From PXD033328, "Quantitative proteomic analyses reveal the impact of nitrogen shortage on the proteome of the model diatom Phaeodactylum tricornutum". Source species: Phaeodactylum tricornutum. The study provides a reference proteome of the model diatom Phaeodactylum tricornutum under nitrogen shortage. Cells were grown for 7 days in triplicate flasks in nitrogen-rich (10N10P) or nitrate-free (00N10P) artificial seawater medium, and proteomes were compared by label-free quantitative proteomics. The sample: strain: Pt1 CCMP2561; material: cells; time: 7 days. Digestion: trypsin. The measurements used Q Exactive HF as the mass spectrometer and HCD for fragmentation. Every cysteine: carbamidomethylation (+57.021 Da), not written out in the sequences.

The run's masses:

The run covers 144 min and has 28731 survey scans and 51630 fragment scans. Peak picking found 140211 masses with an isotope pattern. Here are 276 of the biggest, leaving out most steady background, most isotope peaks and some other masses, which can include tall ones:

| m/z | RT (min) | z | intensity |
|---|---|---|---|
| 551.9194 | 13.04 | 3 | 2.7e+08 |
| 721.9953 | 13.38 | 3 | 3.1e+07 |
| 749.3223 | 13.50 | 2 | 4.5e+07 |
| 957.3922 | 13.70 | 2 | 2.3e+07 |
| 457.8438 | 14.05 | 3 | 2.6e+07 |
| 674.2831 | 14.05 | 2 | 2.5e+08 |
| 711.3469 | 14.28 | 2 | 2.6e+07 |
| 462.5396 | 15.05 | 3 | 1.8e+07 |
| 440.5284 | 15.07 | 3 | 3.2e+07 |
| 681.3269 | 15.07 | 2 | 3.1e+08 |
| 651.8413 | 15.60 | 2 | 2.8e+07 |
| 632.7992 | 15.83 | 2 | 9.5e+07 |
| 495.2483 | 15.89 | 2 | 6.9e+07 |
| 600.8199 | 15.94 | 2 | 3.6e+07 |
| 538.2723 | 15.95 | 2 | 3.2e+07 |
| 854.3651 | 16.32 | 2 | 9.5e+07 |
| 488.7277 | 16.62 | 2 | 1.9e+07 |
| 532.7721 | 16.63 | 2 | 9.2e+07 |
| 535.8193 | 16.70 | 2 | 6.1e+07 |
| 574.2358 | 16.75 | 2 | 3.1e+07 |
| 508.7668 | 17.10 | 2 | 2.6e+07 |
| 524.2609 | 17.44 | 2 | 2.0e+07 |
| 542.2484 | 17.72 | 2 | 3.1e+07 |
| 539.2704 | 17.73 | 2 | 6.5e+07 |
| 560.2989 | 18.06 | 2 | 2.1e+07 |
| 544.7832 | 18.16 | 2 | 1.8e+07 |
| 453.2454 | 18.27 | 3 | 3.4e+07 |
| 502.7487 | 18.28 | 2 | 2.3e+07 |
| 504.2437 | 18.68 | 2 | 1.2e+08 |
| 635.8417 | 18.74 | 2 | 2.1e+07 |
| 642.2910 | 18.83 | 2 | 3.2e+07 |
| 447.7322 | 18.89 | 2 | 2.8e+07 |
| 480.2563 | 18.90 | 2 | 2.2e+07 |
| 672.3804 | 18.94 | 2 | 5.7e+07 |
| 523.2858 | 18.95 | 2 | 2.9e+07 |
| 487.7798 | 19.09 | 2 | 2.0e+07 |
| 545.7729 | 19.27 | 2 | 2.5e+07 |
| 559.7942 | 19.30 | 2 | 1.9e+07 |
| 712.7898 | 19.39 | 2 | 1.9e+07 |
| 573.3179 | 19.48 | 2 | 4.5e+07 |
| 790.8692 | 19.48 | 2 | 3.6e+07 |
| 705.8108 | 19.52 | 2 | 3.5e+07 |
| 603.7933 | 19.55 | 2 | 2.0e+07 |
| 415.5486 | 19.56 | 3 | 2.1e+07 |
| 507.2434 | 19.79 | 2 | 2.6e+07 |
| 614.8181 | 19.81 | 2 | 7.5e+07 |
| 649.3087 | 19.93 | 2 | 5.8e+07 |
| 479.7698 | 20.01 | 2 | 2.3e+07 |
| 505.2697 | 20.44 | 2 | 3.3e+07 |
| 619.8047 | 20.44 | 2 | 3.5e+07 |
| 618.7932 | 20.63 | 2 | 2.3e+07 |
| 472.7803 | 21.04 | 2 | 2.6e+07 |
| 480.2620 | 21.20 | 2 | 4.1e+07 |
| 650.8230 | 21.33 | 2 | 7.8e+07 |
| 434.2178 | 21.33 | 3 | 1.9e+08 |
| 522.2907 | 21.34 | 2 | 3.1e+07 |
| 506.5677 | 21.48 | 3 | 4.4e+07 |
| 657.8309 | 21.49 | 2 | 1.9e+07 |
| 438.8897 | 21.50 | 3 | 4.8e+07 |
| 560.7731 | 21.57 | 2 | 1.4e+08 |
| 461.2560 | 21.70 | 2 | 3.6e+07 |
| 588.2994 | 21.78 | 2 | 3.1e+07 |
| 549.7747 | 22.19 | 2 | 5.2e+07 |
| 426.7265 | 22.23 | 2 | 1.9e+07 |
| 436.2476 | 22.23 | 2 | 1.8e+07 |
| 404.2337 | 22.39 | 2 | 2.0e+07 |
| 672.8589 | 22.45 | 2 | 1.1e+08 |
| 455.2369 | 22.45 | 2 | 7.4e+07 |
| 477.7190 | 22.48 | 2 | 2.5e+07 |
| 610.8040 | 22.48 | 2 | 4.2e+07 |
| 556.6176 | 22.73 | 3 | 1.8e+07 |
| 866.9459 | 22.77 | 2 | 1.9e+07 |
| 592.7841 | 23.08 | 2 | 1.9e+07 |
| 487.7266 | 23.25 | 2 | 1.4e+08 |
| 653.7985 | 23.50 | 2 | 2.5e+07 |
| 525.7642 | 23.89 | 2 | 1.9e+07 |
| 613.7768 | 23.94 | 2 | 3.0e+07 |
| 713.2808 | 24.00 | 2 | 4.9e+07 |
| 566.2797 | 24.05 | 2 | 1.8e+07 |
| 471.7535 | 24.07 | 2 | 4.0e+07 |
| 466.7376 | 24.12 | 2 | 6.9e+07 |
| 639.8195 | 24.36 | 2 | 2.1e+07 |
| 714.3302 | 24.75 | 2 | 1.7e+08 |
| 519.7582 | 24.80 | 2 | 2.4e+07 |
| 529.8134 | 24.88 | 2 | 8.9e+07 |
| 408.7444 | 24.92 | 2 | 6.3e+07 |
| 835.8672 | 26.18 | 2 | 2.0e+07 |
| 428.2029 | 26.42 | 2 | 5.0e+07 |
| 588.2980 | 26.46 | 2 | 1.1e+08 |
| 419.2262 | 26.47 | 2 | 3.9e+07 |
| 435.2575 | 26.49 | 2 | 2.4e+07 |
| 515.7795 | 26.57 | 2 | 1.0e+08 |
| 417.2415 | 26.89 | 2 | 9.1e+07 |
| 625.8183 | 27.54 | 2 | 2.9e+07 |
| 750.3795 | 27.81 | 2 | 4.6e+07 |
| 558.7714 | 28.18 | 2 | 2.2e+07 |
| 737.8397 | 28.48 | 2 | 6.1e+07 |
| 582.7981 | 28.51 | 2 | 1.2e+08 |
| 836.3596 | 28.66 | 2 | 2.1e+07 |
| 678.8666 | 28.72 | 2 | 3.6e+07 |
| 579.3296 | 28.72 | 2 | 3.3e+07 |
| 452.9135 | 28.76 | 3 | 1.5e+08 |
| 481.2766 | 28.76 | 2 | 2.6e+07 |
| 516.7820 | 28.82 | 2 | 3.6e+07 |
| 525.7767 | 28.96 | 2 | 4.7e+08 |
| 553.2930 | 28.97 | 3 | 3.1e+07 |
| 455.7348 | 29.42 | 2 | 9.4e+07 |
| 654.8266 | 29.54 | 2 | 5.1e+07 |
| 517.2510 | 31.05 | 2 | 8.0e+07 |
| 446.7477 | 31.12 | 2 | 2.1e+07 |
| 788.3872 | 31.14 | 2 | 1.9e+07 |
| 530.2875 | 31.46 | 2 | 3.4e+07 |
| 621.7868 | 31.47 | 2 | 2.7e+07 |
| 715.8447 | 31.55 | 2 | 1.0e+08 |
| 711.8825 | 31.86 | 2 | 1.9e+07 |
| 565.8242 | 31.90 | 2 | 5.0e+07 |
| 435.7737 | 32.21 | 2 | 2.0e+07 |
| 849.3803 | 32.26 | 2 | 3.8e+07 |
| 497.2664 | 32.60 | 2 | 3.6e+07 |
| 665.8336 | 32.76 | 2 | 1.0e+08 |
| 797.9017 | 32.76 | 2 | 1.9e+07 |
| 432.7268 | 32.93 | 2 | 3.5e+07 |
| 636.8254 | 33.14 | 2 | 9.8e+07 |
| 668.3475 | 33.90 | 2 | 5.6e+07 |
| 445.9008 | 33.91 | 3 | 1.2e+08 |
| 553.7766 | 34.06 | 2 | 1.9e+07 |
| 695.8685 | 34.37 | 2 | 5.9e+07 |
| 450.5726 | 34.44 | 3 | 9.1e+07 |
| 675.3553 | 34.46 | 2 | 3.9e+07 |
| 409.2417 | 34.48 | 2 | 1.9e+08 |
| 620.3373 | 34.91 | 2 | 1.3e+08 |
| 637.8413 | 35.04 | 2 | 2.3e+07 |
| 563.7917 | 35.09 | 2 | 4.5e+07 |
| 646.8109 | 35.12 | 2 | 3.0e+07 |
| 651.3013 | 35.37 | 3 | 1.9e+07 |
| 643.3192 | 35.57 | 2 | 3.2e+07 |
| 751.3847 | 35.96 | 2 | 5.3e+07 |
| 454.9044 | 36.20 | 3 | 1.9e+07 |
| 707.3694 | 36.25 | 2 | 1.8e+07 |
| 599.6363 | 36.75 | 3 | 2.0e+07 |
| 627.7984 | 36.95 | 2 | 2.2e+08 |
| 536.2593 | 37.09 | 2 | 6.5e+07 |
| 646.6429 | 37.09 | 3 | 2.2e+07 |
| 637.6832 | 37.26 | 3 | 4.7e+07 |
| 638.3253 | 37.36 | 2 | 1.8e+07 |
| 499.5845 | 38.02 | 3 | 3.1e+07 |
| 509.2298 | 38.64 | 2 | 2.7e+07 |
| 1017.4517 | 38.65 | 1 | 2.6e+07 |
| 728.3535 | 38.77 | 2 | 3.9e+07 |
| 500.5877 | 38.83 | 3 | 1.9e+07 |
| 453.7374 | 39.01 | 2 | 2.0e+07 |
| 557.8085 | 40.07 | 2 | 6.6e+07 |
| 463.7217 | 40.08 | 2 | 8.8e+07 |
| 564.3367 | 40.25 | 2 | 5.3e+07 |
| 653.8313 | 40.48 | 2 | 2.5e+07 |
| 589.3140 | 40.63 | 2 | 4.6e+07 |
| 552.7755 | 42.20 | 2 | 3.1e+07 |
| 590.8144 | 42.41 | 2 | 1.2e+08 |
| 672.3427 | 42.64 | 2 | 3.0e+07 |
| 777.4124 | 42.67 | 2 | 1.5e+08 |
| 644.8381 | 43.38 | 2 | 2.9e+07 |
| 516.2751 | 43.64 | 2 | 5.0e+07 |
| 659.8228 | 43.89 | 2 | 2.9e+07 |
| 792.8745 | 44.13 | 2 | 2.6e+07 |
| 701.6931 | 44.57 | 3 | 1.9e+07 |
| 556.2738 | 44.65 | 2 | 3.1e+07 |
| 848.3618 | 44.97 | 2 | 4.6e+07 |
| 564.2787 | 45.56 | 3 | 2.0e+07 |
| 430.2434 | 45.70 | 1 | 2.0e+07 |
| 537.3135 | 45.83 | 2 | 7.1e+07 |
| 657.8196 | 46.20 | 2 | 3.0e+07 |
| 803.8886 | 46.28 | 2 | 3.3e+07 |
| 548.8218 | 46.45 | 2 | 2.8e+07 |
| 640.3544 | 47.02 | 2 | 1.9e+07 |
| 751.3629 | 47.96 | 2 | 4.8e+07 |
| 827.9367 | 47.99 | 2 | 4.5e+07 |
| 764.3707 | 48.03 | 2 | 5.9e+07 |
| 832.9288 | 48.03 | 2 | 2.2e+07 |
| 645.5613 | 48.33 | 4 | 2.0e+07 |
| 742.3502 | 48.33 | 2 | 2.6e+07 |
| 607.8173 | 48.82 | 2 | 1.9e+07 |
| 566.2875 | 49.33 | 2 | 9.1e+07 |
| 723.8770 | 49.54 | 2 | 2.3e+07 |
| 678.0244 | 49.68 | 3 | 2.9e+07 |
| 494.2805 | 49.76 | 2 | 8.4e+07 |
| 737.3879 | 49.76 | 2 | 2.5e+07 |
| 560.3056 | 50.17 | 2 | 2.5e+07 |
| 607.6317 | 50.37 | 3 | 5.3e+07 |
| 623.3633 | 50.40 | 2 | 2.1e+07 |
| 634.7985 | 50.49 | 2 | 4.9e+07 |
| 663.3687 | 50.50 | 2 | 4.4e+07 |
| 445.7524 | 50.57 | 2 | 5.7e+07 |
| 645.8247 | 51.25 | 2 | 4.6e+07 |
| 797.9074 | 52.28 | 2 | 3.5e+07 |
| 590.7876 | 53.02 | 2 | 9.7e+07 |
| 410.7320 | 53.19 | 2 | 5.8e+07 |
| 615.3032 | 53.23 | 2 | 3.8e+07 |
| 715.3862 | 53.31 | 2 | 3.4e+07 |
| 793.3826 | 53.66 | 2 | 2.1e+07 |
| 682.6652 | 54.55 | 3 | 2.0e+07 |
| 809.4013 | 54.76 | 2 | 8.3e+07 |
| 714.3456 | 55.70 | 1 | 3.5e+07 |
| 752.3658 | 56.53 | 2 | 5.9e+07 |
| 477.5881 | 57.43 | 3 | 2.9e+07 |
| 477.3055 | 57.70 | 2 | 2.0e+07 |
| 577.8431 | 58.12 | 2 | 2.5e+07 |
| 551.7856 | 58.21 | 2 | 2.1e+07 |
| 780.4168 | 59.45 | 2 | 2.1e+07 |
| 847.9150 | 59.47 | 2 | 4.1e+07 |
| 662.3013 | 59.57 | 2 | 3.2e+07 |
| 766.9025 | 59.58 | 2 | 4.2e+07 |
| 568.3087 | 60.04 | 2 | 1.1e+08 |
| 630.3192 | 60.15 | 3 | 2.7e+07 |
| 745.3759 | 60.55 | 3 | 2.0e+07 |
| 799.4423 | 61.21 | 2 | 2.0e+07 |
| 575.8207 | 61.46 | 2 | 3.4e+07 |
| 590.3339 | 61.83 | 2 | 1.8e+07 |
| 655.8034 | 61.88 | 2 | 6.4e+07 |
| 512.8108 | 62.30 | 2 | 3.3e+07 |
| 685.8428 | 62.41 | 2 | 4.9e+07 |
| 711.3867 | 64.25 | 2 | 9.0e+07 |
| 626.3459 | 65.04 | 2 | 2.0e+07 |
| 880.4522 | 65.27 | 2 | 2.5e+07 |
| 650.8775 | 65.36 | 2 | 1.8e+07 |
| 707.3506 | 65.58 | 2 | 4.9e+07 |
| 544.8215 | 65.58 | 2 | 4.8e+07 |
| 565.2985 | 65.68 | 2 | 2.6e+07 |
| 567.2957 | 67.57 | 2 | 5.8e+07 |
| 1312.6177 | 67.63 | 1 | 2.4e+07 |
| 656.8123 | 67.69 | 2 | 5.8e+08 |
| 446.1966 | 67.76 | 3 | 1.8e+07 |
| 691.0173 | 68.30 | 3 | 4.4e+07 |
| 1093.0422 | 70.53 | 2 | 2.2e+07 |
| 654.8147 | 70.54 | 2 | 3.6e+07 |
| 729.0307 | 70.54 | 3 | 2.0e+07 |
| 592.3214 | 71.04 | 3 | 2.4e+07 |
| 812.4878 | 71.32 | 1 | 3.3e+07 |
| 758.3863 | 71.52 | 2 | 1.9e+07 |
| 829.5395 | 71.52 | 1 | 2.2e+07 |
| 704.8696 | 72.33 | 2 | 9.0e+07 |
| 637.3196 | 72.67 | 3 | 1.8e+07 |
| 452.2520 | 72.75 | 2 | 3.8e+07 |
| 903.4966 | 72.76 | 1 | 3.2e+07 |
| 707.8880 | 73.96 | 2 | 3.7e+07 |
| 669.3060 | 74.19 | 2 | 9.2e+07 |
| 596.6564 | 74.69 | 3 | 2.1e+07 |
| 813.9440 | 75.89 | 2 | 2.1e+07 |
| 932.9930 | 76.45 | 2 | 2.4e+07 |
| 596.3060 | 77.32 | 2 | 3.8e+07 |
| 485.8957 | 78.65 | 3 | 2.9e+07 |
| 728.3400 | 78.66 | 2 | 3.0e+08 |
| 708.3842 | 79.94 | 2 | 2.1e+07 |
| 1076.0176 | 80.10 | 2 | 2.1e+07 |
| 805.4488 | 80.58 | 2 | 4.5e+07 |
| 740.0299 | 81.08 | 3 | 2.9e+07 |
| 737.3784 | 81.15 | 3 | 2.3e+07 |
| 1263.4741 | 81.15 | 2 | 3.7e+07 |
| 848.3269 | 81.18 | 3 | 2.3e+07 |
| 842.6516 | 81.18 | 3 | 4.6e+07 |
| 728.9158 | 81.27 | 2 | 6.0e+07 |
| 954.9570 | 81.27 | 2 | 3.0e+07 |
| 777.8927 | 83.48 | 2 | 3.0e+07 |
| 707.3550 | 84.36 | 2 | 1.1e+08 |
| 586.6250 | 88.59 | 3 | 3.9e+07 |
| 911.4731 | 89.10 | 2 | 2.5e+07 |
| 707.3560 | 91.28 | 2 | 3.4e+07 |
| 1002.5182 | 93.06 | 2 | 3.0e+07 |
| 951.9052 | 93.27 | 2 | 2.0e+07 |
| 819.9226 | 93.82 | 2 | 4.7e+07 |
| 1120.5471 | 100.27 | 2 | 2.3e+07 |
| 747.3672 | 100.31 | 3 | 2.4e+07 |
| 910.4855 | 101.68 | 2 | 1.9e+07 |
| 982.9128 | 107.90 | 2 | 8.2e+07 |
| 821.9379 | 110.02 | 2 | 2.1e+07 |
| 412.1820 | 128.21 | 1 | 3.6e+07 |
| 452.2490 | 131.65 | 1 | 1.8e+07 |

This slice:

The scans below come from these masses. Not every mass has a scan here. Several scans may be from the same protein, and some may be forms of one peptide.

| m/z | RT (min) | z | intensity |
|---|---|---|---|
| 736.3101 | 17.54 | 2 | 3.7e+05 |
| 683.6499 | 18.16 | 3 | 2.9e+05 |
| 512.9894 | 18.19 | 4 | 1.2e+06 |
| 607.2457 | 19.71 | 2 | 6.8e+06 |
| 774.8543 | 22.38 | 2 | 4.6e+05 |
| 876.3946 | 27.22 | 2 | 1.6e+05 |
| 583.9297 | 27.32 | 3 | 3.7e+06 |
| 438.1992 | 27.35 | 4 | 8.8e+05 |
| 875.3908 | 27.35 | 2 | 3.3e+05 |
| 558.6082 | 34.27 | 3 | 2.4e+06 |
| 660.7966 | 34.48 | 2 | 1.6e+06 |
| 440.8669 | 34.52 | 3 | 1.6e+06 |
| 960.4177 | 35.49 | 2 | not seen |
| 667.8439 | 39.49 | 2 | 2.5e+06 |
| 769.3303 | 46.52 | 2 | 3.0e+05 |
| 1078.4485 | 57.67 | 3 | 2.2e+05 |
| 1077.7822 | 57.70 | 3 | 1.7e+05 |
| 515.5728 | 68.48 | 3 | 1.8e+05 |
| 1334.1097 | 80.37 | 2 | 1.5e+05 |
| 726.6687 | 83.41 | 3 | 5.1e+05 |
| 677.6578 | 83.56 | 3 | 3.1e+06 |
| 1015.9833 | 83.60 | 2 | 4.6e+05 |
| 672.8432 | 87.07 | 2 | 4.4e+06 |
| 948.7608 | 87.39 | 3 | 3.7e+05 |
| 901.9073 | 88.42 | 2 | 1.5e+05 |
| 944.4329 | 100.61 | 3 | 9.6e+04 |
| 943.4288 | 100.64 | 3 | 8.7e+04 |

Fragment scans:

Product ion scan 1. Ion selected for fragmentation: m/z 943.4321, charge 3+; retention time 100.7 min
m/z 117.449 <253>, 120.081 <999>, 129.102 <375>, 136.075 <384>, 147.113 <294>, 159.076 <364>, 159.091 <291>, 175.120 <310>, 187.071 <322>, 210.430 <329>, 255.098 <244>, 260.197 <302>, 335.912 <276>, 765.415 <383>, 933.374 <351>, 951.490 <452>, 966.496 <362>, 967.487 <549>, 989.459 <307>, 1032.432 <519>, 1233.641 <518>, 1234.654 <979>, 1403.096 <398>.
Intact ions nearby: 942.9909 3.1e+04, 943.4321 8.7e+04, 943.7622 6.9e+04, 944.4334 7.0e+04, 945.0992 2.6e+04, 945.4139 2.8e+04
Leading candidate: DAEYTSHEVTIDDAQMAWFEQTLK
ID confidence: fairly confident, 90%
Protein: Calcineurin-like phosphoesterase domain-containing protein (PHATRDRAFT_48680, B7G833)
Annotation: 147.113 y1 | 260.197 y2 | 765.415 y6 | 951.490 y7 | 187.071 b2 | 1032.432 b9 | 129.102 y1-18 | 159.076 a2 | 120.081 F immonium | 136.075 Y immonium | 159.091 W immonium

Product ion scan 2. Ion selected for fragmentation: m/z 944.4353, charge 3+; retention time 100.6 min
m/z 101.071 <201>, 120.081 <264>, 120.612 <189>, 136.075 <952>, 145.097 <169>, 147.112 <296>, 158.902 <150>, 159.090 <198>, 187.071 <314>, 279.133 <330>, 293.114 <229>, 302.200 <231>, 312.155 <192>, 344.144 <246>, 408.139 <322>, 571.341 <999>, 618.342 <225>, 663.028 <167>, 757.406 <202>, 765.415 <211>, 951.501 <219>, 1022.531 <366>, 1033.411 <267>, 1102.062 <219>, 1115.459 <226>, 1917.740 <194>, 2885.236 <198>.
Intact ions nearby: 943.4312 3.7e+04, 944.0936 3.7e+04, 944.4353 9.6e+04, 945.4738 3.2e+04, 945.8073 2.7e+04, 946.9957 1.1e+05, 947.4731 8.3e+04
Leading candidate: DAEYTSHEVTIDDAQMAWFEQTLK with an M+3 precursor
ID confidence: fairly confident, 90%
Protein: Calcineurin-like phosphoesterase domain-containing protein (PHATRDRAFT_48680, B7G833)
Annotation: 147.112 y1 | 618.342 y5 | 765.415 y6 | 951.501 y7 | 1022.531 y8 | 187.071 b2 | 1115.459 b10-18 | 293.114 internal EY | 344.144 internal IDD | 101.071 Q immonium | 120.081 F immonium | 136.075 Y immonium | 159.090 W immonium

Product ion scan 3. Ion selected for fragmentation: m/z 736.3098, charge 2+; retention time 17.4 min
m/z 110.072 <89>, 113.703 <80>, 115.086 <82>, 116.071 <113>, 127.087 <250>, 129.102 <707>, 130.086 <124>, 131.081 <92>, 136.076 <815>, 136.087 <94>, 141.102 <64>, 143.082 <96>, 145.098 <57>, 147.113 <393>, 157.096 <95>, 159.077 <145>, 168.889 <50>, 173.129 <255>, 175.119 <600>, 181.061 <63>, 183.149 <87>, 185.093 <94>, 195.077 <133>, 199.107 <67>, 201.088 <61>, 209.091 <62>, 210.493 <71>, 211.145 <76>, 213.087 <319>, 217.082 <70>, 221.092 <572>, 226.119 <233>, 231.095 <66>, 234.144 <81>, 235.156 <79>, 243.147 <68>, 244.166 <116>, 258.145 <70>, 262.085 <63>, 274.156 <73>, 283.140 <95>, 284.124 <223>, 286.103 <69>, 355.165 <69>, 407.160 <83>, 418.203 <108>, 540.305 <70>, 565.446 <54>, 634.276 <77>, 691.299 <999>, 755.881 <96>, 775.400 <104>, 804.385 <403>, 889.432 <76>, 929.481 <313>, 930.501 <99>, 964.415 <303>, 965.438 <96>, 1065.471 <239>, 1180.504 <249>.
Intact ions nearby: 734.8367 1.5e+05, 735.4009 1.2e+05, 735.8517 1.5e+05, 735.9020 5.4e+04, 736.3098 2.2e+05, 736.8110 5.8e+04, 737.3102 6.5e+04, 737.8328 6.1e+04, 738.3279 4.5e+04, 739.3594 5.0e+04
Leading candidate: YGADTCIGSEQDR
ID confidence: confident, 99%
Protein: Uncharacterized protein (PHATRDRAFT_47410, B7G3A3)
Annotation: 175.119 y1 | 418.203 y3 | 634.276 y5 | 691.299 y6 | 804.385 y7 | 964.415 y8 | 1065.471 y9 | 1180.504 y10 | 221.092 b2 | 407.160 b4 | 217.082 internal DT | 258.145 internal IGS | 262.085 internal TC | 136.076 Y immonium

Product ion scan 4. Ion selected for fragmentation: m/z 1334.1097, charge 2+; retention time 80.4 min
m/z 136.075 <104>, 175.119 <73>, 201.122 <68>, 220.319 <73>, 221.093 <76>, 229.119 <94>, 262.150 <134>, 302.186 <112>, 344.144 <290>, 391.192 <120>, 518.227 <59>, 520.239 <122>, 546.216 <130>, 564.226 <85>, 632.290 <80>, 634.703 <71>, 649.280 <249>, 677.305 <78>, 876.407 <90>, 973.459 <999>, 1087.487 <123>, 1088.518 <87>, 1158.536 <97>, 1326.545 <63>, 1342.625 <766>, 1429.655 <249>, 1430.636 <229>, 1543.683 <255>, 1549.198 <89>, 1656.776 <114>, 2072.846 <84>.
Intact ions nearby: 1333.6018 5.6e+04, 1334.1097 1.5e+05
Leading candidate: no peptide assigned

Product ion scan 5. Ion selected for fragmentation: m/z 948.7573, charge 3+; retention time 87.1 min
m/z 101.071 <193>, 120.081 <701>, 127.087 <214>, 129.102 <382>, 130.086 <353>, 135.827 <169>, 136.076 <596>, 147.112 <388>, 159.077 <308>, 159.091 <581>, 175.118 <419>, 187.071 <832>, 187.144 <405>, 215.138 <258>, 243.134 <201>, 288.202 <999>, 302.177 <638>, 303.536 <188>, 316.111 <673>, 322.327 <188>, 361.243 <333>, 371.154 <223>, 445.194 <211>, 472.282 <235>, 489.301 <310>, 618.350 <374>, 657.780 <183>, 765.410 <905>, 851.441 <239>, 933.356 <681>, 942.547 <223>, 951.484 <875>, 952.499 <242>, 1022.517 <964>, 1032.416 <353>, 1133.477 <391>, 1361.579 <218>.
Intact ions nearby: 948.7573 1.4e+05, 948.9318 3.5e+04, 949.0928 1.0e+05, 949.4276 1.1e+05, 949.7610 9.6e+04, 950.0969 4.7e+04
Against scan 1, this peptide measures about 15.98 Da heavier. The peaks in common include that scan's b2, b9, y1, y6 and y7.
Leading candidate: DAEYTSHEVTIDDAQM[Oxidation]AWFEQTLK
ID confidence: confident, 99%
Protein: Calcineurin-like phosphoesterase domain-containing protein (PHATRDRAFT_48680, B7G833)
Annotation: 147.112 y1 | 361.243 y3 | 489.301 y4 | 618.350 y5 | 765.410 y6 | 951.484 y7 | 1022.517 y8 | 187.071 b2 | 316.111 b3 | 933.356 b8 | 1032.416 b9 | 1133.477 b10 | 1361.579 b12 | 129.102 y1-18 | 130.086 y1-17 | 159.077 a2 | 187.144 internal TI-28 | 215.138 internal TI | 445.194 internal TIDD | 101.071 Q immonium | 120.081 F immonium | 136.076 Y immonium | 159.091 W immonium

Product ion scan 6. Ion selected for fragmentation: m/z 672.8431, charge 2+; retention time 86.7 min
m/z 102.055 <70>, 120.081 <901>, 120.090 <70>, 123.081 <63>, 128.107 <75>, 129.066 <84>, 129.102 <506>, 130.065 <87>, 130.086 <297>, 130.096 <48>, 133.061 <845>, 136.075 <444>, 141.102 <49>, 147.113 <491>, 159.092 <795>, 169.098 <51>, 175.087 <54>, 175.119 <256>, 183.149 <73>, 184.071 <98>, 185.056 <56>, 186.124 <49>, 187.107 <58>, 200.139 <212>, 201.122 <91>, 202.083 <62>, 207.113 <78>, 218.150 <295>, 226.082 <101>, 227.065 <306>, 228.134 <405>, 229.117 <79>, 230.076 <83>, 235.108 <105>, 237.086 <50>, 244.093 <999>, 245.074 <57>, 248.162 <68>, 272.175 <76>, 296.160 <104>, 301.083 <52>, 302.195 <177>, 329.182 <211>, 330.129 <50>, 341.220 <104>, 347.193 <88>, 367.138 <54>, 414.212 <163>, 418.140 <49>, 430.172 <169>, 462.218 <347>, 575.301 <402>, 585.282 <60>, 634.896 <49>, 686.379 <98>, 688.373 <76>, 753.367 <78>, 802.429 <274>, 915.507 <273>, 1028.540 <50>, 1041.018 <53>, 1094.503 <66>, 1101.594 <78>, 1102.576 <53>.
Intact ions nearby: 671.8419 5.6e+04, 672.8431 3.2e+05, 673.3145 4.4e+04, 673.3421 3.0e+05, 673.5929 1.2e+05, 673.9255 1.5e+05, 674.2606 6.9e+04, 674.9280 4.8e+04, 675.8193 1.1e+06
Leading candidate: DQWLNIIDEAK
ID confidence: confident, 99%
Protein: Calcineurin-like phosphoesterase domain-containing protein (PHATRDRAFT_48680, B7G833)
Annotation: 147.113 y1 | 218.150 y2 | 347.193 y3 | 462.218 y4 | 575.301 y5 | 802.429 y7 | 915.507 y8 | 1101.594 y9 | 244.093 b2 | 430.172 b3 | 129.102 y1-18 | 130.086 y1-17 | 200.139 y2-18 | 201.122 y2-17 | 329.182 y3-18 | 226.082 b2-18 | 227.065 b2-17 | 228.134 internal LN | 229.117 internal ID | 341.220 internal LNI | 414.212 internal WLN | 102.055 E immonium | 159.092 W immonium

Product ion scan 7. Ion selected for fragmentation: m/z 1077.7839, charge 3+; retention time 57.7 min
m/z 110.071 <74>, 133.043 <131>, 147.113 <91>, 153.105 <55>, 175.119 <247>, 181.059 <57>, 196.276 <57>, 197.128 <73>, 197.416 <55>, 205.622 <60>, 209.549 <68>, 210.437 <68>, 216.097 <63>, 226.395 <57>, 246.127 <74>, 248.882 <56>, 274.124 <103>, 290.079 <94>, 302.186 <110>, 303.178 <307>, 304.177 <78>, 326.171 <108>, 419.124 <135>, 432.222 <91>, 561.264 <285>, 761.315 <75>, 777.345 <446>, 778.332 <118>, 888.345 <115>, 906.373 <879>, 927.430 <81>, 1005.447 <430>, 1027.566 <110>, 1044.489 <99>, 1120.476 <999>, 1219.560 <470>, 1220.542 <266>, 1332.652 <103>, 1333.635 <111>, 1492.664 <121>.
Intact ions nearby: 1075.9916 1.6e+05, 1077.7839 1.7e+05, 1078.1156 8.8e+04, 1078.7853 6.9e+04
Leading candidate: ITECEESGLENDM[Oxidation]SQCLVDVETDEEQR
ID confidence: fairly confident, 90%
Protein: Uncharacterized protein (PTTT1_LOCUS19524, A0A8J9TKH5)
Annotation: 175.119 y1 | 303.178 y2 | 432.222 y3 | 561.264 y4 | 777.345 y6 | 906.373 y7 | 1005.447 y8 | 1120.476 y9 | 1219.560 y10 | 1492.664 y12 | 197.128 b2-18 | 326.171 b3-18 | 888.345 b8-18 | 216.097 internal SQ | 246.127 internal CL-28 | 274.124 internal CL | 290.079 internal EC | 419.124 internal ECE | 133.043 C(cam) immonium

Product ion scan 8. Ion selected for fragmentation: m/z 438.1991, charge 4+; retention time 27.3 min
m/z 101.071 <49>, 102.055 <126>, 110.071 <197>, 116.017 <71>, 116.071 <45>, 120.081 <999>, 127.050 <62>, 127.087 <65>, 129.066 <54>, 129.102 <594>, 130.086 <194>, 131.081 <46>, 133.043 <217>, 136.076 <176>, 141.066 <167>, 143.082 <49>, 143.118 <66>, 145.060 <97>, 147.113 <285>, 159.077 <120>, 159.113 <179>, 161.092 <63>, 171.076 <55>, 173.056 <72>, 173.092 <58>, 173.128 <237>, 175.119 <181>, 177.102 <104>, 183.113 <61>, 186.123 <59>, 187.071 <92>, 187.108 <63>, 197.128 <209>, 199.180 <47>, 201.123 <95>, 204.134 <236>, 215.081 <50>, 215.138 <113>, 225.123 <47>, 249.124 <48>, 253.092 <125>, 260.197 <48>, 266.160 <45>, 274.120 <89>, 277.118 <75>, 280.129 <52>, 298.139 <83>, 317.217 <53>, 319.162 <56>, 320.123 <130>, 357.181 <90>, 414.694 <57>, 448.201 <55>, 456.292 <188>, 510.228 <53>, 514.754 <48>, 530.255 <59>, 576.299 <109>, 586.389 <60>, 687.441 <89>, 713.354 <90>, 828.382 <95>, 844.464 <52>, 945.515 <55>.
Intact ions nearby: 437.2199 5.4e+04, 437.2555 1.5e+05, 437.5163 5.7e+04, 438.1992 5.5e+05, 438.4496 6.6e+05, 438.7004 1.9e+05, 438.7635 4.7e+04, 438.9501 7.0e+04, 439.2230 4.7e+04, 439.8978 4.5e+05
Leading candidate: DGFEICTVDHKEDGK
ID confidence: confident, 99%
Protein: Calcineurin-like phosphoesterase domain-containing protein (PHATRDRAFT_48680, B7G833)
Annotation: 147.113 y1 | 204.134 y2 | 319.162 y3 | 448.201 y4 | 576.299 y5 | 713.354 y6 | 357.181 y6^2 | 828.382 y7 | 414.694 y7^2 | 514.754 y9^2 | 173.056 b2 | 320.123 b3 | 129.102 y1-18 | 130.086 y1-17 | 186.123 y2-18 | 187.108 y2-17 | 145.060 a2 | 510.228 internal DHKE | 102.055 E immonium | 110.071 H immonium | 120.081 F immonium | 133.043 C(cam) immonium

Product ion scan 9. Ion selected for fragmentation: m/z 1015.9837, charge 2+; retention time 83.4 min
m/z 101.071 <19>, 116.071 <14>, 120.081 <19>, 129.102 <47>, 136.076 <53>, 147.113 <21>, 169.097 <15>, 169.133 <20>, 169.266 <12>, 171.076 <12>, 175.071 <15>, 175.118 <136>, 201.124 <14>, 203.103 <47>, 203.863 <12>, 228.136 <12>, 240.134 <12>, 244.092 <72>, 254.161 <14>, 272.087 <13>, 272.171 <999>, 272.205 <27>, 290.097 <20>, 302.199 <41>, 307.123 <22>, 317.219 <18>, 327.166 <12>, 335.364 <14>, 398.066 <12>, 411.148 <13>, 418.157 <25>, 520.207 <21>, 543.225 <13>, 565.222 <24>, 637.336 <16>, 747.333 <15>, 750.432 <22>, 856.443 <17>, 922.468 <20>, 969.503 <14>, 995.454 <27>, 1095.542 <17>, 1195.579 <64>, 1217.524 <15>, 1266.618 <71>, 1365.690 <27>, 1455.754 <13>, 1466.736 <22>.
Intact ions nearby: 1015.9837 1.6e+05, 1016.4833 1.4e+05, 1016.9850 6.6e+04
Leading candidate: SSDQFTVACLGDLHLDPR
ID confidence: confident, 99%
Protein: Calcineurin-like phosphoesterase domain-containing protein (PHATRDRAFT_48680, B7G833)
Annotation: 175.118 y1 | 272.171 y2 | 637.336 y5 | 750.432 y6 | 922.468 y8 | 1195.579 y10 | 1266.618 y11 | 1365.690 y12 | 1466.736 y13 | 175.071 b2 | 290.097 b3 | 418.157 b4 | 565.222 b5 | 254.161 y2-18 | 272.087 b3-18 | 747.333 b7-18 | 201.124 internal TV | 244.092 internal DQ | 101.071 Q immonium | 120.081 F immonium

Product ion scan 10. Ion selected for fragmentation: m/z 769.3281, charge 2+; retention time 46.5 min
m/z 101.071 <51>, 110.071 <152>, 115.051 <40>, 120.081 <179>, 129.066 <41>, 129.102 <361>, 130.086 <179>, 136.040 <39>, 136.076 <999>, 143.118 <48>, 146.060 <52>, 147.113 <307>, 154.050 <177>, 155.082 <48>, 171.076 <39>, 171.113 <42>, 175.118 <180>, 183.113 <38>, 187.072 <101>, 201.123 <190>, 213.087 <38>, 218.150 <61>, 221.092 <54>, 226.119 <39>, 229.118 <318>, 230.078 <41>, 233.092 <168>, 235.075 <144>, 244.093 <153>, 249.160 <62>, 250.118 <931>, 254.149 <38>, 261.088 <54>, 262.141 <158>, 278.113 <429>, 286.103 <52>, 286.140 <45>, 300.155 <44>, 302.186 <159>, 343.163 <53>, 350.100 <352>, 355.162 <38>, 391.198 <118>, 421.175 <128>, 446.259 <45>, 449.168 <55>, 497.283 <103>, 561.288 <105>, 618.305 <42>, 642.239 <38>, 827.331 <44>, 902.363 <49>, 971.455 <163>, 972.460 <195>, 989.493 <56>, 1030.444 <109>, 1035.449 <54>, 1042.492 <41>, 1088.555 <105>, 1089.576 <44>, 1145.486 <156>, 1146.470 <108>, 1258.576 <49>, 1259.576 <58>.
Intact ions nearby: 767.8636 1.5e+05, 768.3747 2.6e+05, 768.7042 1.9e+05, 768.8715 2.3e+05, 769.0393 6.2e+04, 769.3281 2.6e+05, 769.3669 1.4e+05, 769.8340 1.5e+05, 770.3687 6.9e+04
Leading candidate: no confident match

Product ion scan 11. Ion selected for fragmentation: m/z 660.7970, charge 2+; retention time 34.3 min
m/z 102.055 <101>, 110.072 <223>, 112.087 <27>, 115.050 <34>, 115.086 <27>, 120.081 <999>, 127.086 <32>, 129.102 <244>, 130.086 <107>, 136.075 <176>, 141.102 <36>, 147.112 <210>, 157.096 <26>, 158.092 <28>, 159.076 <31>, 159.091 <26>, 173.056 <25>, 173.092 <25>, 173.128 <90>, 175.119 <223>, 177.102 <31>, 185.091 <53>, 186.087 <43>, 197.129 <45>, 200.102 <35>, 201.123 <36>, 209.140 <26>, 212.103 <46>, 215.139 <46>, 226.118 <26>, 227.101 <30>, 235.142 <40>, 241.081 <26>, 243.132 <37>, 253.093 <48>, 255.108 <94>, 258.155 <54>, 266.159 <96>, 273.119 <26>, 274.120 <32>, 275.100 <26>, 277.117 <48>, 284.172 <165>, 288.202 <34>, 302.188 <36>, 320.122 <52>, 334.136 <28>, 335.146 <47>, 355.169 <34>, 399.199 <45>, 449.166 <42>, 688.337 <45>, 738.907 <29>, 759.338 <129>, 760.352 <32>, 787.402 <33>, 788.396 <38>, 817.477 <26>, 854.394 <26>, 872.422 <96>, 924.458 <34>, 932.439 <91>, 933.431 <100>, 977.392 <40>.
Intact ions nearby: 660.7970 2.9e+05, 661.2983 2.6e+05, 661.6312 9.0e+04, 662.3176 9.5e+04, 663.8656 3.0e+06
Relative to scan 8, this peptide measures about 429.19 Da lighter. Shared peaks include that scan's b2, b3 and y1. Moved by the same mass: scan 8's y6 to 284.172 (y2 here), y7 to 399.199 (y3 here).
Leading candidate: DGFEICTVDHK
ID confidence: confident, 99%
Protein: Calcineurin-like phosphoesterase domain-containing protein (PHATRDRAFT_48680, B7G833)
Annotation: 147.112 y1 | 284.172 y2 | 399.199 y3 | 759.338 y6 | 872.422 y7 | 173.056 b2 | 320.122 b3 | 449.166 b4 | 129.102 y1-18 | 130.086 y1-17 | 266.159 y2-18 | 173.128 internal TV-28 | 201.123 internal TV | 215.139 internal EI-28 | 243.132 internal EI | 253.093 internal DH | 274.120 internal IC | 277.117 internal FE | 334.136 internal GFE | 102.055 E immonium | 110.072 H immonium | 120.081 F immonium

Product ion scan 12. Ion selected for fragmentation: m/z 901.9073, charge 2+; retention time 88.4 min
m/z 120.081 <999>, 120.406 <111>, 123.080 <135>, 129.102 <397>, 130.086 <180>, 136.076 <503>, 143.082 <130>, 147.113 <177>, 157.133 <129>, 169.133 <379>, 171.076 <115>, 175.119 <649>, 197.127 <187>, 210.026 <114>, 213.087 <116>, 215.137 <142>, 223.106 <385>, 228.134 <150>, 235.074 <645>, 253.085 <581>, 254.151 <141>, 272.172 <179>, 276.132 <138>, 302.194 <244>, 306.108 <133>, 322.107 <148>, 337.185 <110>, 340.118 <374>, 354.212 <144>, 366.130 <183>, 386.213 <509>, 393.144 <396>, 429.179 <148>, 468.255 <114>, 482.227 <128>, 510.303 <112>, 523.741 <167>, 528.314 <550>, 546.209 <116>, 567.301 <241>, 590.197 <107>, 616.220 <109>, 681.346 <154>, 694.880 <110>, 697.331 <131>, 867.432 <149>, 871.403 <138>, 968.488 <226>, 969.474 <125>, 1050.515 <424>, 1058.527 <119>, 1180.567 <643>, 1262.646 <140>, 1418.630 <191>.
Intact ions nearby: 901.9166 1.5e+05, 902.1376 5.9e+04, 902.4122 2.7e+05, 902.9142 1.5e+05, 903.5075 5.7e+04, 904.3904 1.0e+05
Leading candidate: no reliable match

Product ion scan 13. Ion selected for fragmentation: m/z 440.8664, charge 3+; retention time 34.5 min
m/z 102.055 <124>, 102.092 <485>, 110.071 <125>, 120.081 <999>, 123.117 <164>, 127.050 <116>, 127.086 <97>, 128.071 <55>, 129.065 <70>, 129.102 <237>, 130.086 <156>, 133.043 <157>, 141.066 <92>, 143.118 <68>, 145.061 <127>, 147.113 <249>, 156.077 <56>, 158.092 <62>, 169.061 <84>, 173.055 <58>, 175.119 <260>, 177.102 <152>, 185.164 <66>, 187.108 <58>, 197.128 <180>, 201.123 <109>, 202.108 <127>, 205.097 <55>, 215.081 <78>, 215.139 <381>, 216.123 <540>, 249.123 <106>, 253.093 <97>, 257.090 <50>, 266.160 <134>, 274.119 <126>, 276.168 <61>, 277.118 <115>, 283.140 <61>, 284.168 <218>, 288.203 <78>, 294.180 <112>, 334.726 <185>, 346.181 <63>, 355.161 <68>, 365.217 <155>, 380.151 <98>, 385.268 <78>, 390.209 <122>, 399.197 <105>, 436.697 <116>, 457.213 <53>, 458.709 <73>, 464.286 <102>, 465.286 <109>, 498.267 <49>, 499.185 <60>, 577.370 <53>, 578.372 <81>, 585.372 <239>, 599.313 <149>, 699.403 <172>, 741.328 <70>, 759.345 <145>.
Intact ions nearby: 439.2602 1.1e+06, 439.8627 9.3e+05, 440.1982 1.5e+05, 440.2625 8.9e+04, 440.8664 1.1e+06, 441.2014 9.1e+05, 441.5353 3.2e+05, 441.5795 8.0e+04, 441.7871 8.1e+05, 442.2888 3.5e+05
The same neutral mass as scan 11, in a different charge state and at about the same time. The peaks in common include that scan's b2, y1, y2, y3 and y6.
Leading candidate: DGFEICTVDHK
ID confidence: confident, 99%
Protein: Calcineurin-like phosphoesterase domain-containing protein (PHATRDRAFT_48680, B7G833)
Annotation: 147.113 y1 | 284.168 y2 | 399.197 y3 | 498.267 y4 | 599.313 y5 | 759.345 y6 | 173.055 b2 | 129.102 y1-18 | 130.086 y1-17 | 266.160 y2-18 | 741.328 y6-18 | 145.061 a2 | 102.055 E immonium | 110.071 H immonium | 120.081 F immonium | 133.043 C(cam) immonium

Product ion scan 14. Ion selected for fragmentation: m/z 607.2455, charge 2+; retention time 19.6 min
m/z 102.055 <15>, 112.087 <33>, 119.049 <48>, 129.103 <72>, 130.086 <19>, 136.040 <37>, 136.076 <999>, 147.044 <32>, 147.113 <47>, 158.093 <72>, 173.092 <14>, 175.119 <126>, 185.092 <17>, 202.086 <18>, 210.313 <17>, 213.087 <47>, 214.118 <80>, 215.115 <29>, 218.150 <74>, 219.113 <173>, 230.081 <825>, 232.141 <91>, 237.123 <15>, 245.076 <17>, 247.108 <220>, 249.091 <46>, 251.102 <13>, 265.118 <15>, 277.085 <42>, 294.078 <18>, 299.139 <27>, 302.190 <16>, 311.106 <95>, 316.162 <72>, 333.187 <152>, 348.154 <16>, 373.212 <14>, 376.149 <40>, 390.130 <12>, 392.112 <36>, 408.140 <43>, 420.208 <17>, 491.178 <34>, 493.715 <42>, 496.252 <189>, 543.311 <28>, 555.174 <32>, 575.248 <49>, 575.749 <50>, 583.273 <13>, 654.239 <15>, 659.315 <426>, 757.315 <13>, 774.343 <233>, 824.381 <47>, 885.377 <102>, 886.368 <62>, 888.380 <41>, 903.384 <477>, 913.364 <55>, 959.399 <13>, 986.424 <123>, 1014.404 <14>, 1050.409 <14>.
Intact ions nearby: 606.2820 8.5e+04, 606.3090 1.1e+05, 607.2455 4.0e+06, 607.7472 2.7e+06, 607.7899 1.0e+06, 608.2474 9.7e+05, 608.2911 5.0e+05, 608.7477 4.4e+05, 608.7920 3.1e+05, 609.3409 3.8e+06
Leading candidate: YM[Oxidation]EDYYTGR
ID confidence: confident, 99%
Protein: Calcineurin-like phosphoesterase domain-containing protein (PHATRDRAFT_48680, B7G833)
Annotation: 175.119 y1 | 232.141 y2 | 333.187 y3 | 496.252 y4 | 659.315 y5 | 774.343 y6 | 903.384 y7 | 311.106 b2 | 555.174 b4 | 158.093 y1-17 | 215.115 y2-17 | 316.162 y3-17 | 757.315 y6-17 | 885.377 y7-18 | 986.424 y8-64 | 247.108 b2-64 | 376.149 b3-64 | 491.178 b4-64 | 654.239 b5-64 | 575.248 precursor-64^2 | 237.123 internal YT-28 | 245.076 internal ED | 249.091 internal M[Oxidation]E-28 | 265.118 internal YT | 277.085 internal M[Oxidation]E | 390.130 internal EDY-18 | 392.112 internal M[Oxidation]ED | 408.140 internal EDY | 102.055 E immonium | 112.087 R-17 immonium | 136.076 Y immonium | 575.749 precursor-64^2 M+1

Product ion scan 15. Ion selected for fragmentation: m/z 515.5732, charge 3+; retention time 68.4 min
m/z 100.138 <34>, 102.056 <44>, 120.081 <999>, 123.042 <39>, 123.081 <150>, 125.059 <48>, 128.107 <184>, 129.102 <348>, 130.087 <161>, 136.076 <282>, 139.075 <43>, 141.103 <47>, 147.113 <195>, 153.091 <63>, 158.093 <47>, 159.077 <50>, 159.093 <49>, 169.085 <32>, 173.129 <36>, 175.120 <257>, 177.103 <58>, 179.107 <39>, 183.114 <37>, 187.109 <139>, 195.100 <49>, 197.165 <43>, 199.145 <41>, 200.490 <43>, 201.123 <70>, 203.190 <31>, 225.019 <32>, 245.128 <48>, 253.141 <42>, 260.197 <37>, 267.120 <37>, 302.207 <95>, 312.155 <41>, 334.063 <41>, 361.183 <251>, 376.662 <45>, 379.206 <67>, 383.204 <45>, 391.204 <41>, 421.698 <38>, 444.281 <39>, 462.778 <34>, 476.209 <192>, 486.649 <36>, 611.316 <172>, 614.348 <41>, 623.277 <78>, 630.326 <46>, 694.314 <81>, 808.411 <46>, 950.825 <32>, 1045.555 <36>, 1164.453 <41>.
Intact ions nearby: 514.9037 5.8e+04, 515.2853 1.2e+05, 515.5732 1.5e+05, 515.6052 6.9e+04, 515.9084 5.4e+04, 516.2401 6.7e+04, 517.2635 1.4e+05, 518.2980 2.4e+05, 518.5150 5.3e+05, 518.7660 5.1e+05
Leading candidate: FKDPFTDAFDGER
ID confidence: fairly confident, 95%
Protein: Uncharacterized protein (PTTT1_LOCUS4975, A0A8J9SEJ0)
Annotation: 175.120 y1 | 361.183 y3 | 476.209 y4 | 623.277 y5 | 694.314 y6 | 158.093 y1-17 | 102.056 E immonium | 120.081 F immonium

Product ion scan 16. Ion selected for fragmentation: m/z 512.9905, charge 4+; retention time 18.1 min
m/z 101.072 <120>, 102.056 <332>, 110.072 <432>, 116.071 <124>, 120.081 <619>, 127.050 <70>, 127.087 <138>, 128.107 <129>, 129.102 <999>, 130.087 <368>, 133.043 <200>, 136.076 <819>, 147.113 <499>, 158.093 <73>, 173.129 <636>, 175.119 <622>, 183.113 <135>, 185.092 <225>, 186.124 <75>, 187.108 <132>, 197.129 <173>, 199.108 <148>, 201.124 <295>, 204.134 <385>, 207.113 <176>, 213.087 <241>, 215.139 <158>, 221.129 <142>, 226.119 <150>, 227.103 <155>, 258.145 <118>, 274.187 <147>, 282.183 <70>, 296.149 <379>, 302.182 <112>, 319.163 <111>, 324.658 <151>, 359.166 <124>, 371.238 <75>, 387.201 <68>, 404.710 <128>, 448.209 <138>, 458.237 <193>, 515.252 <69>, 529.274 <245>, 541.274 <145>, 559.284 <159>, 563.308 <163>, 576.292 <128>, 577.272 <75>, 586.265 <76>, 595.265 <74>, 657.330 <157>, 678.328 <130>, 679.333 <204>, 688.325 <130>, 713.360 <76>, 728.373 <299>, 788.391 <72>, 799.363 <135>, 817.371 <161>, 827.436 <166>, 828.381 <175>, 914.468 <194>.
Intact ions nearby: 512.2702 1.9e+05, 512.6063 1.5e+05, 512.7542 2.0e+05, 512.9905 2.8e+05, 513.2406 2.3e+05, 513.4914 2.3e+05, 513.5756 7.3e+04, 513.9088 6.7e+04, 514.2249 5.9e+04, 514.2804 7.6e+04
Relative to scan 8, this peptide measures about 299.17 Da heavier. Recurring here: scan 8's y1, y2, y3, y4, y5, y6 and y7.
Leading candidate: GNKDGFEICTVDHKEDGK
ID confidence: fairly confident, 90%
Protein: Calcineurin-like phosphoesterase domain-containing protein (PHATRDRAFT_48680, B7G833)
Annotation: 147.113 y1 | 204.134 y2 | 319.163 y3 | 448.209 y4 | 576.292 y5 | 713.360 y6 | 828.381 y7 | 129.102 y1-18 | 130.087 y1-17 | 186.124 y2-18 | 187.108 y2-17 | 586.265 y10-17^2 | 102.056 E immonium | 110.072 H immonium | 120.081 F immonium | 133.043 C(cam) immonium

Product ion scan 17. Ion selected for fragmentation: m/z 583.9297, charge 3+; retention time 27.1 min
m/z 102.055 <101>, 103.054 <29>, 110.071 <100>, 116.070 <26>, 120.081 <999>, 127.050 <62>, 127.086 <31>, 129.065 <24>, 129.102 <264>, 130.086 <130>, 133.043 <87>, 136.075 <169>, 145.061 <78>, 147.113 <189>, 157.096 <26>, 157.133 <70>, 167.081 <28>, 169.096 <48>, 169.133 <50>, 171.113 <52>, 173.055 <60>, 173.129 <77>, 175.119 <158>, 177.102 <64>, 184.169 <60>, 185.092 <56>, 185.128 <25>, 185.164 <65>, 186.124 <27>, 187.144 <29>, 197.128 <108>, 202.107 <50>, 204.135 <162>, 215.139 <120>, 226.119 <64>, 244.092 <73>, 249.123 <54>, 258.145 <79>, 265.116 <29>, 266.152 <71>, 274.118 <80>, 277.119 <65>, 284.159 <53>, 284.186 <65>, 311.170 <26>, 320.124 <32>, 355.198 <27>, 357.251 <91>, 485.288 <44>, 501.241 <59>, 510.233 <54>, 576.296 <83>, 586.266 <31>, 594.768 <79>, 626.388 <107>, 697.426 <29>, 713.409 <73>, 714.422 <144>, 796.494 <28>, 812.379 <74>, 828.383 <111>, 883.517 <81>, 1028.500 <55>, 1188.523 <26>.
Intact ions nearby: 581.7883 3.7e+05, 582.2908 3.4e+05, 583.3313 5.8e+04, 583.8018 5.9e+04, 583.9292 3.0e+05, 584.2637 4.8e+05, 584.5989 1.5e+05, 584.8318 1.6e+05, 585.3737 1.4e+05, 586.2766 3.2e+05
The same neutral mass as scan 8, in a different charge state and at about the same time. Shared peaks include scan 8's b2, b3, y1, y2, y5 and y7.
Leading candidate: DGFEICTVDHKEDGK
ID confidence: confident, 99%
Protein: Calcineurin-like phosphoesterase domain-containing protein (PHATRDRAFT_48680, B7G833)
Annotation: 147.113 y1 | 204.135 y2 | 576.296 y5 | 828.383 y7 | 1028.500 y9 | 1188.523 y10 | 594.768 y10^2 | 173.055 b2 | 320.124 b3 | 129.102 y1-18 | 130.086 y1-17 | 186.124 y2-18 | 145.061 a2 | 510.233 internal DHKE | 102.055 E immonium | 110.071 H immonium | 120.081 F immonium | 133.043 C(cam) immonium

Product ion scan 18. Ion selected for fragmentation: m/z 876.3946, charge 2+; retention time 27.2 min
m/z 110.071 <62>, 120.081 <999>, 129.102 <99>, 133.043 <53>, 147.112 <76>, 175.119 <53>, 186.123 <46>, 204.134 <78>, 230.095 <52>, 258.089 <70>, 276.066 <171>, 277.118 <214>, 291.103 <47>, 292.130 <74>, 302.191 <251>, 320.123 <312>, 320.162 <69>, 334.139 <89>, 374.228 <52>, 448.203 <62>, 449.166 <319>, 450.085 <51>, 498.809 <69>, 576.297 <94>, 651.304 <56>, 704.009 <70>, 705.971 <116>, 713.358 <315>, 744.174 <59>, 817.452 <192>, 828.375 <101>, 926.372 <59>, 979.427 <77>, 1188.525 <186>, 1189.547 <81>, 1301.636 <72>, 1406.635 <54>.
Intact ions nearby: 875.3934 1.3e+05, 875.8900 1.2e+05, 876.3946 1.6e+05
Leading candidate: DGFEICTVDHKEDGK with an M+2 precursor
ID confidence: confident, 99%
Protein: Calcineurin-like phosphoesterase domain-containing protein (PHATRDRAFT_48680, B7G833)
Annotation: 147.112 y1 | 204.134 y2 | 448.203 y4 | 576.297 y5 | 713.358 y6 | 828.375 y7 | 1188.525 y10 | 651.304 y11^2 | 320.123 b3 | 449.166 b4 | 129.102 y1-18 | 186.123 y2-18 | 292.130 a3 | 277.118 internal FE | 334.139 internal GFE | 110.071 H immonium | 120.081 F immonium | 133.043 C(cam) immonium

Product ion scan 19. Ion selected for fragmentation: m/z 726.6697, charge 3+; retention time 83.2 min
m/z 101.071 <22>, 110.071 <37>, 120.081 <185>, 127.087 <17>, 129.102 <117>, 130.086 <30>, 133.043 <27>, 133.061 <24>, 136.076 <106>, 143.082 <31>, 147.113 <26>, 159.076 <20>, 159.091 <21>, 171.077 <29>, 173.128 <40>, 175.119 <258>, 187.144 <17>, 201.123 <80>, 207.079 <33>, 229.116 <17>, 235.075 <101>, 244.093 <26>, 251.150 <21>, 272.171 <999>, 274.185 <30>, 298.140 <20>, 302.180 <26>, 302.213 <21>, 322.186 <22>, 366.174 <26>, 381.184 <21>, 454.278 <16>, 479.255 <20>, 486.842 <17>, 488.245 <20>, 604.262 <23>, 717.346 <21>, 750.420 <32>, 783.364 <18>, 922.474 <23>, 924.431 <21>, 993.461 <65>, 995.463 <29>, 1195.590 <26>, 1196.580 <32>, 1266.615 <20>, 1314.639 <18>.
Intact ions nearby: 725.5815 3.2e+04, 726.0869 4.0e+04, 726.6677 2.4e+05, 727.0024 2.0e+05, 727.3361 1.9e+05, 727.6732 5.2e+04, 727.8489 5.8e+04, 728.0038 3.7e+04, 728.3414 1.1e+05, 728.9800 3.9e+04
Against scan 9, the neutral mass is about 147.03 Da heavier. Recurring here: that scan's y1, y2, y6, y8, y10 and y11.
Leading candidate: M[Oxidation]SSDQFTVACLGDLHLDPR
ID confidence: fairly confident, 90%
Protein: Calcineurin-like phosphoesterase domain-containing protein (PHATRDRAFT_48680, B7G833)
Annotation: 175.119 y1 | 272.171 y2 | 750.420 y6 | 922.474 y8 | 1195.590 y10 | 1266.615 y11 | 235.075 b2 | 171.077 b2-64 | 207.079 a2 | 173.128 internal TV-28 | 201.123 internal TV | 229.116 internal DL | 244.093 internal DQ | 251.150 internal LH | 366.174 internal DLH | 101.071 Q immonium | 110.071 H immonium | 120.081 F immonium | 133.043 C(cam) immonium

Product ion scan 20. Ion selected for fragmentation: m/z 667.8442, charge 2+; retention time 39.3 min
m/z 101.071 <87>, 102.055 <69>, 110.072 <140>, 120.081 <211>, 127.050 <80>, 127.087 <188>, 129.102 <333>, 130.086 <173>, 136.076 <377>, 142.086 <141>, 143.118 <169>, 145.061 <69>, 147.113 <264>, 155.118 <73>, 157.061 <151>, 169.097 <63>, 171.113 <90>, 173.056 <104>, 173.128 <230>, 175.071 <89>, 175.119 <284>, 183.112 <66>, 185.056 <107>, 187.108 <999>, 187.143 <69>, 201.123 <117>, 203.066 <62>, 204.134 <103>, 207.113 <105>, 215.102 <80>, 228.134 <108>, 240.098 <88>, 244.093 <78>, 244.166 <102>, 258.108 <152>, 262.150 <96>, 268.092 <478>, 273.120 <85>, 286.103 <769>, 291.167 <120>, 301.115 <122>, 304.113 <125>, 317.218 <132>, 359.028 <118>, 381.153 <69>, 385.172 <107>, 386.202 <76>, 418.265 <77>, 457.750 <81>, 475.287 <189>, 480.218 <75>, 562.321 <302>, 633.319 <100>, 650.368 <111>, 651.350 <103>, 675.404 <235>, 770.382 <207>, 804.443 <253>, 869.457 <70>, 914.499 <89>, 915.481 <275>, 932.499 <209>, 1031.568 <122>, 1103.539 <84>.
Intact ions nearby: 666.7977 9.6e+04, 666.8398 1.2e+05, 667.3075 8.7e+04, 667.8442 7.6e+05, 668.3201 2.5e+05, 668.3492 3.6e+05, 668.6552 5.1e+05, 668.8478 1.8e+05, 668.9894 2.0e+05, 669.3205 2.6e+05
Leading candidate: DSTVQELSGTGLK
ID confidence: confident, 99%
Protein: Uncharacterized protein (PTTT1_LOCUS19524, A0A8J9TKH5)
Annotation: 147.113 y1 | 317.218 y3 | 418.265 y4 | 475.287 y5 | 562.321 y6 | 675.404 y7 | 804.443 y8 | 932.499 y9 | 1031.568 y10 | 203.066 b2 | 304.113 b3 | 129.102 y1-18 | 130.086 y1-17 | 914.499 y9-18 | 915.481 y9-17 | 457.750 y9-18^2 | 185.056 b2-18 | 286.103 b3-18 | 385.172 b4-18 | 175.071 a2 | 101.071 Q immonium | 102.055 E immonium

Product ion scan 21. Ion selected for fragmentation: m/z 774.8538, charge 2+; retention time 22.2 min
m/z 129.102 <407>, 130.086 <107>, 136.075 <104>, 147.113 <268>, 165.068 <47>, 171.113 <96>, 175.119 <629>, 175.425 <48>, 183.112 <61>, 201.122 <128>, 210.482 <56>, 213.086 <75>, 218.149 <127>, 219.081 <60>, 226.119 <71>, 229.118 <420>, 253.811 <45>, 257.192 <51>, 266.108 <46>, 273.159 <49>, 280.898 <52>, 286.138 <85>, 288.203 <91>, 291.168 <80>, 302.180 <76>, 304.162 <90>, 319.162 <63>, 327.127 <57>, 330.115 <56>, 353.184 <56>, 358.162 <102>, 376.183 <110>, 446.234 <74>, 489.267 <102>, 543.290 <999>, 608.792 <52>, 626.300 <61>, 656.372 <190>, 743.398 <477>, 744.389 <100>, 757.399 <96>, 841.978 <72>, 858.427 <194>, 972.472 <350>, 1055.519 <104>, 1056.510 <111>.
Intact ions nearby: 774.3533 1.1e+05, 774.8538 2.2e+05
Leading candidate: LDEAM[Oxidation]NDSLPAAER with an M+1 precursor
ID confidence: confident, 99%
Protein: Uncharacterized protein (PTTT1_LOCUS4975, A0A8J9SEJ0)
Annotation: 175.119 y1 | 304.162 y2 | 446.234 y4 | 543.290 y5 | 656.372 y6 | 743.398 y7 | 858.427 y8 | 972.472 y9 | 229.118 b2 | 358.162 b3 | 201.122 a2 | 219.081 internal AM[Oxidation]

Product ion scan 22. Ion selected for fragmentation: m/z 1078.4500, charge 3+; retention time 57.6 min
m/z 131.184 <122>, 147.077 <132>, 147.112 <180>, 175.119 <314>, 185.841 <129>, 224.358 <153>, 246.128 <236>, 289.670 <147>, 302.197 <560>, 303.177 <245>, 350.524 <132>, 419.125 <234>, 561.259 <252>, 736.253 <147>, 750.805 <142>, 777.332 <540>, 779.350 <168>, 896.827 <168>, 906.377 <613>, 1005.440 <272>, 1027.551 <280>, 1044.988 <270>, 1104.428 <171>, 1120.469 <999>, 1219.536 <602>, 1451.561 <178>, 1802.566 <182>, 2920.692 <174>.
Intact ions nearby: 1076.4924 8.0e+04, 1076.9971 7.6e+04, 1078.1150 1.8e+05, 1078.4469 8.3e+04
Leading candidate: ITECEESGLENDM[Oxidation]SQCLVDVETDEEQR with an M+2 precursor
ID confidence: fairly confident, 85%
Protein: Uncharacterized protein (PTTT1_LOCUS19524, A0A8J9TKH5)
Annotation: 175.119 y1 | 303.177 y2 | 561.259 y4 | 777.332 y6 | 906.377 y7 | 1005.440 y8 | 1120.469 y9 | 1219.536 y10

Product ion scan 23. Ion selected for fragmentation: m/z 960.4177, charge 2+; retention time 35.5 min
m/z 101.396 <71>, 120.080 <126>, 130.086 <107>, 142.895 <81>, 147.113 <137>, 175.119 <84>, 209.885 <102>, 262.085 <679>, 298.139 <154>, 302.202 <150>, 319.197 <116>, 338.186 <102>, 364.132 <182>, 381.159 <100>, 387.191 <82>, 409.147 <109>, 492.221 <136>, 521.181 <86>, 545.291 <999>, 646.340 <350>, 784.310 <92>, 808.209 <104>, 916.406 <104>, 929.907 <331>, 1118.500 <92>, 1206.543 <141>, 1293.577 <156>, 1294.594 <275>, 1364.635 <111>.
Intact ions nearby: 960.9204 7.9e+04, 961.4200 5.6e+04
Leading candidate: GGM[Oxidation]FFASSDETQTPEATK
ID confidence: confident, 99%
Protein: Uncharacterized protein (PTTT1_LOCUS19524, A0A8J9TKH5)
Annotation: 147.113 y1 | 319.197 y3 | 545.291 y5 | 646.340 y6 | 1206.543 y11 | 1293.577 y12 | 262.085 b3 | 130.086 y1-17 | 492.221 b5-64 | 298.139 internal PEA | 120.080 F immonium

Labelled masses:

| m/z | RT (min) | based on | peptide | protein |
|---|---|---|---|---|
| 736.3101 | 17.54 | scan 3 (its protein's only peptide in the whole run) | YGADTCIGSEQDR | Uncharacterized protein (B7G3A3) (rests on one peptide) |
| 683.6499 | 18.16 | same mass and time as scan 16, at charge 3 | GNKDGFEICTVDHKEDGK | Calcineurin-like phosphoesterase domain-containing protein (B7G833) |
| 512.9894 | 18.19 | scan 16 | GNKDGFEICTVDHKEDGK | Calcineurin-like phosphoesterase domain-containing protein (B7G833) |
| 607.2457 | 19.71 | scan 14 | YM[Oxidation]EDYYTGR | Calcineurin-like phosphoesterase domain-containing protein (B7G833) |
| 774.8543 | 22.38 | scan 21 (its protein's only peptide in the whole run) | LDEAM[Oxidation]NDSLPAAER with an M+1 precursor | Uncharacterized protein (A0A8J9SEJ0) (rests on one peptide) |
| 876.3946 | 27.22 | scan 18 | DGFEICTVDHKEDGK with an M+2 precursor | Calcineurin-like phosphoesterase domain-containing protein (B7G833) |
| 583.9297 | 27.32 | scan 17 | DGFEICTVDHKEDGK | Calcineurin-like phosphoesterase domain-containing protein (B7G833) |
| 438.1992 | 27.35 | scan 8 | DGFEICTVDHKEDGK | Calcineurin-like phosphoesterase domain-containing protein (B7G833) |
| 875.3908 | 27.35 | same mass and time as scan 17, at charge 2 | DGFEICTVDHKEDGK | Calcineurin-like phosphoesterase domain-containing protein (B7G833) |
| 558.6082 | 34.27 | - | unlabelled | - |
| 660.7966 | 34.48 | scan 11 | DGFEICTVDHK | Calcineurin-like phosphoesterase domain-containing protein (B7G833) |
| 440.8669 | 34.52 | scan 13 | DGFEICTVDHK | Calcineurin-like phosphoesterase domain-containing protein (B7G833) |
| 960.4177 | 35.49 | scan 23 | GGM[Oxidation]FFASSDETQTPEATK | Uncharacterized protein (A0A8J9TKH5) |
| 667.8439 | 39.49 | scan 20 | DSTVQELSGTGLK | Uncharacterized protein (A0A8J9TKH5) |
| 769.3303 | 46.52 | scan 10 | unlabelled | - |
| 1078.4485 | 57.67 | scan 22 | ITECEESGLENDM[Oxidation]SQCLVDVETDEEQR with an M+2 precursor | Uncharacterized protein (A0A8J9TKH5) |
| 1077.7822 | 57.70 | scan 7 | ITECEESGLENDM[Oxidation]SQCLVDVETDEEQR | Uncharacterized protein (A0A8J9TKH5) |
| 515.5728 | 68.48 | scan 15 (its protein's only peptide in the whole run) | FKDPFTDAFDGER | Uncharacterized protein (A0A8J9SEJ0) (rests on one peptide) |
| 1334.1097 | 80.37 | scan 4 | unlabelled | - |
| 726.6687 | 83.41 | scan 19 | M[Oxidation]SSDQFTVACLGDLHLDPR | Calcineurin-like phosphoesterase domain-containing protein (B7G833) |
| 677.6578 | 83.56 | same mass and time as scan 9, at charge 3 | SSDQFTVACLGDLHLDPR | Calcineurin-like phosphoesterase domain-containing protein (B7G833) |
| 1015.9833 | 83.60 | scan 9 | SSDQFTVACLGDLHLDPR | Calcineurin-like phosphoesterase domain-containing protein (B7G833) |
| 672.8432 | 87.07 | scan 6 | DQWLNIIDEAK | Calcineurin-like phosphoesterase domain-containing protein (B7G833) |
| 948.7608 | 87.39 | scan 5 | DAEYTSHEVTIDDAQM[Oxidation]AWFEQTLK | Calcineurin-like phosphoesterase domain-containing protein (B7G833) |
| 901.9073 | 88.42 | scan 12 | unlabelled | - |
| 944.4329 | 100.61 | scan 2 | DAEYTSHEVTIDDAQMAWFEQTLK with an M+3 precursor | Calcineurin-like phosphoesterase domain-containing protein (B7G833) |
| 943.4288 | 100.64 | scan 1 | DAEYTSHEVTIDDAQMAWFEQTLK | Calcineurin-like phosphoesterase domain-containing protein (B7G833) |

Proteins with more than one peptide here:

- Scans 1, 2, 5, 6, 8, 9, 11, 13, 14, 16, 17, 18 and 19: 8 peptides of Calcineurin-like phosphoesterase domain-containing protein (PHATRDRAFT_48680, B7G833). These scans cover residues 35-73, 179-202 and 322-339 of its 571 residues.
- Scans 7, 20, 22 and 23: 3 peptides of Uncharacterized protein (PTTT1_LOCUS19524, A0A8J9TKH5). These scans cover residues 41-58, 138-150 and 224-250 of its 278 residues.
- Scans 15 and 21: 2 peptides of Uncharacterized protein (PTTT1_LOCUS4975, A0A8J9SEJ0). These scans cover residues 167-179 and 194-207 of its 251 residues.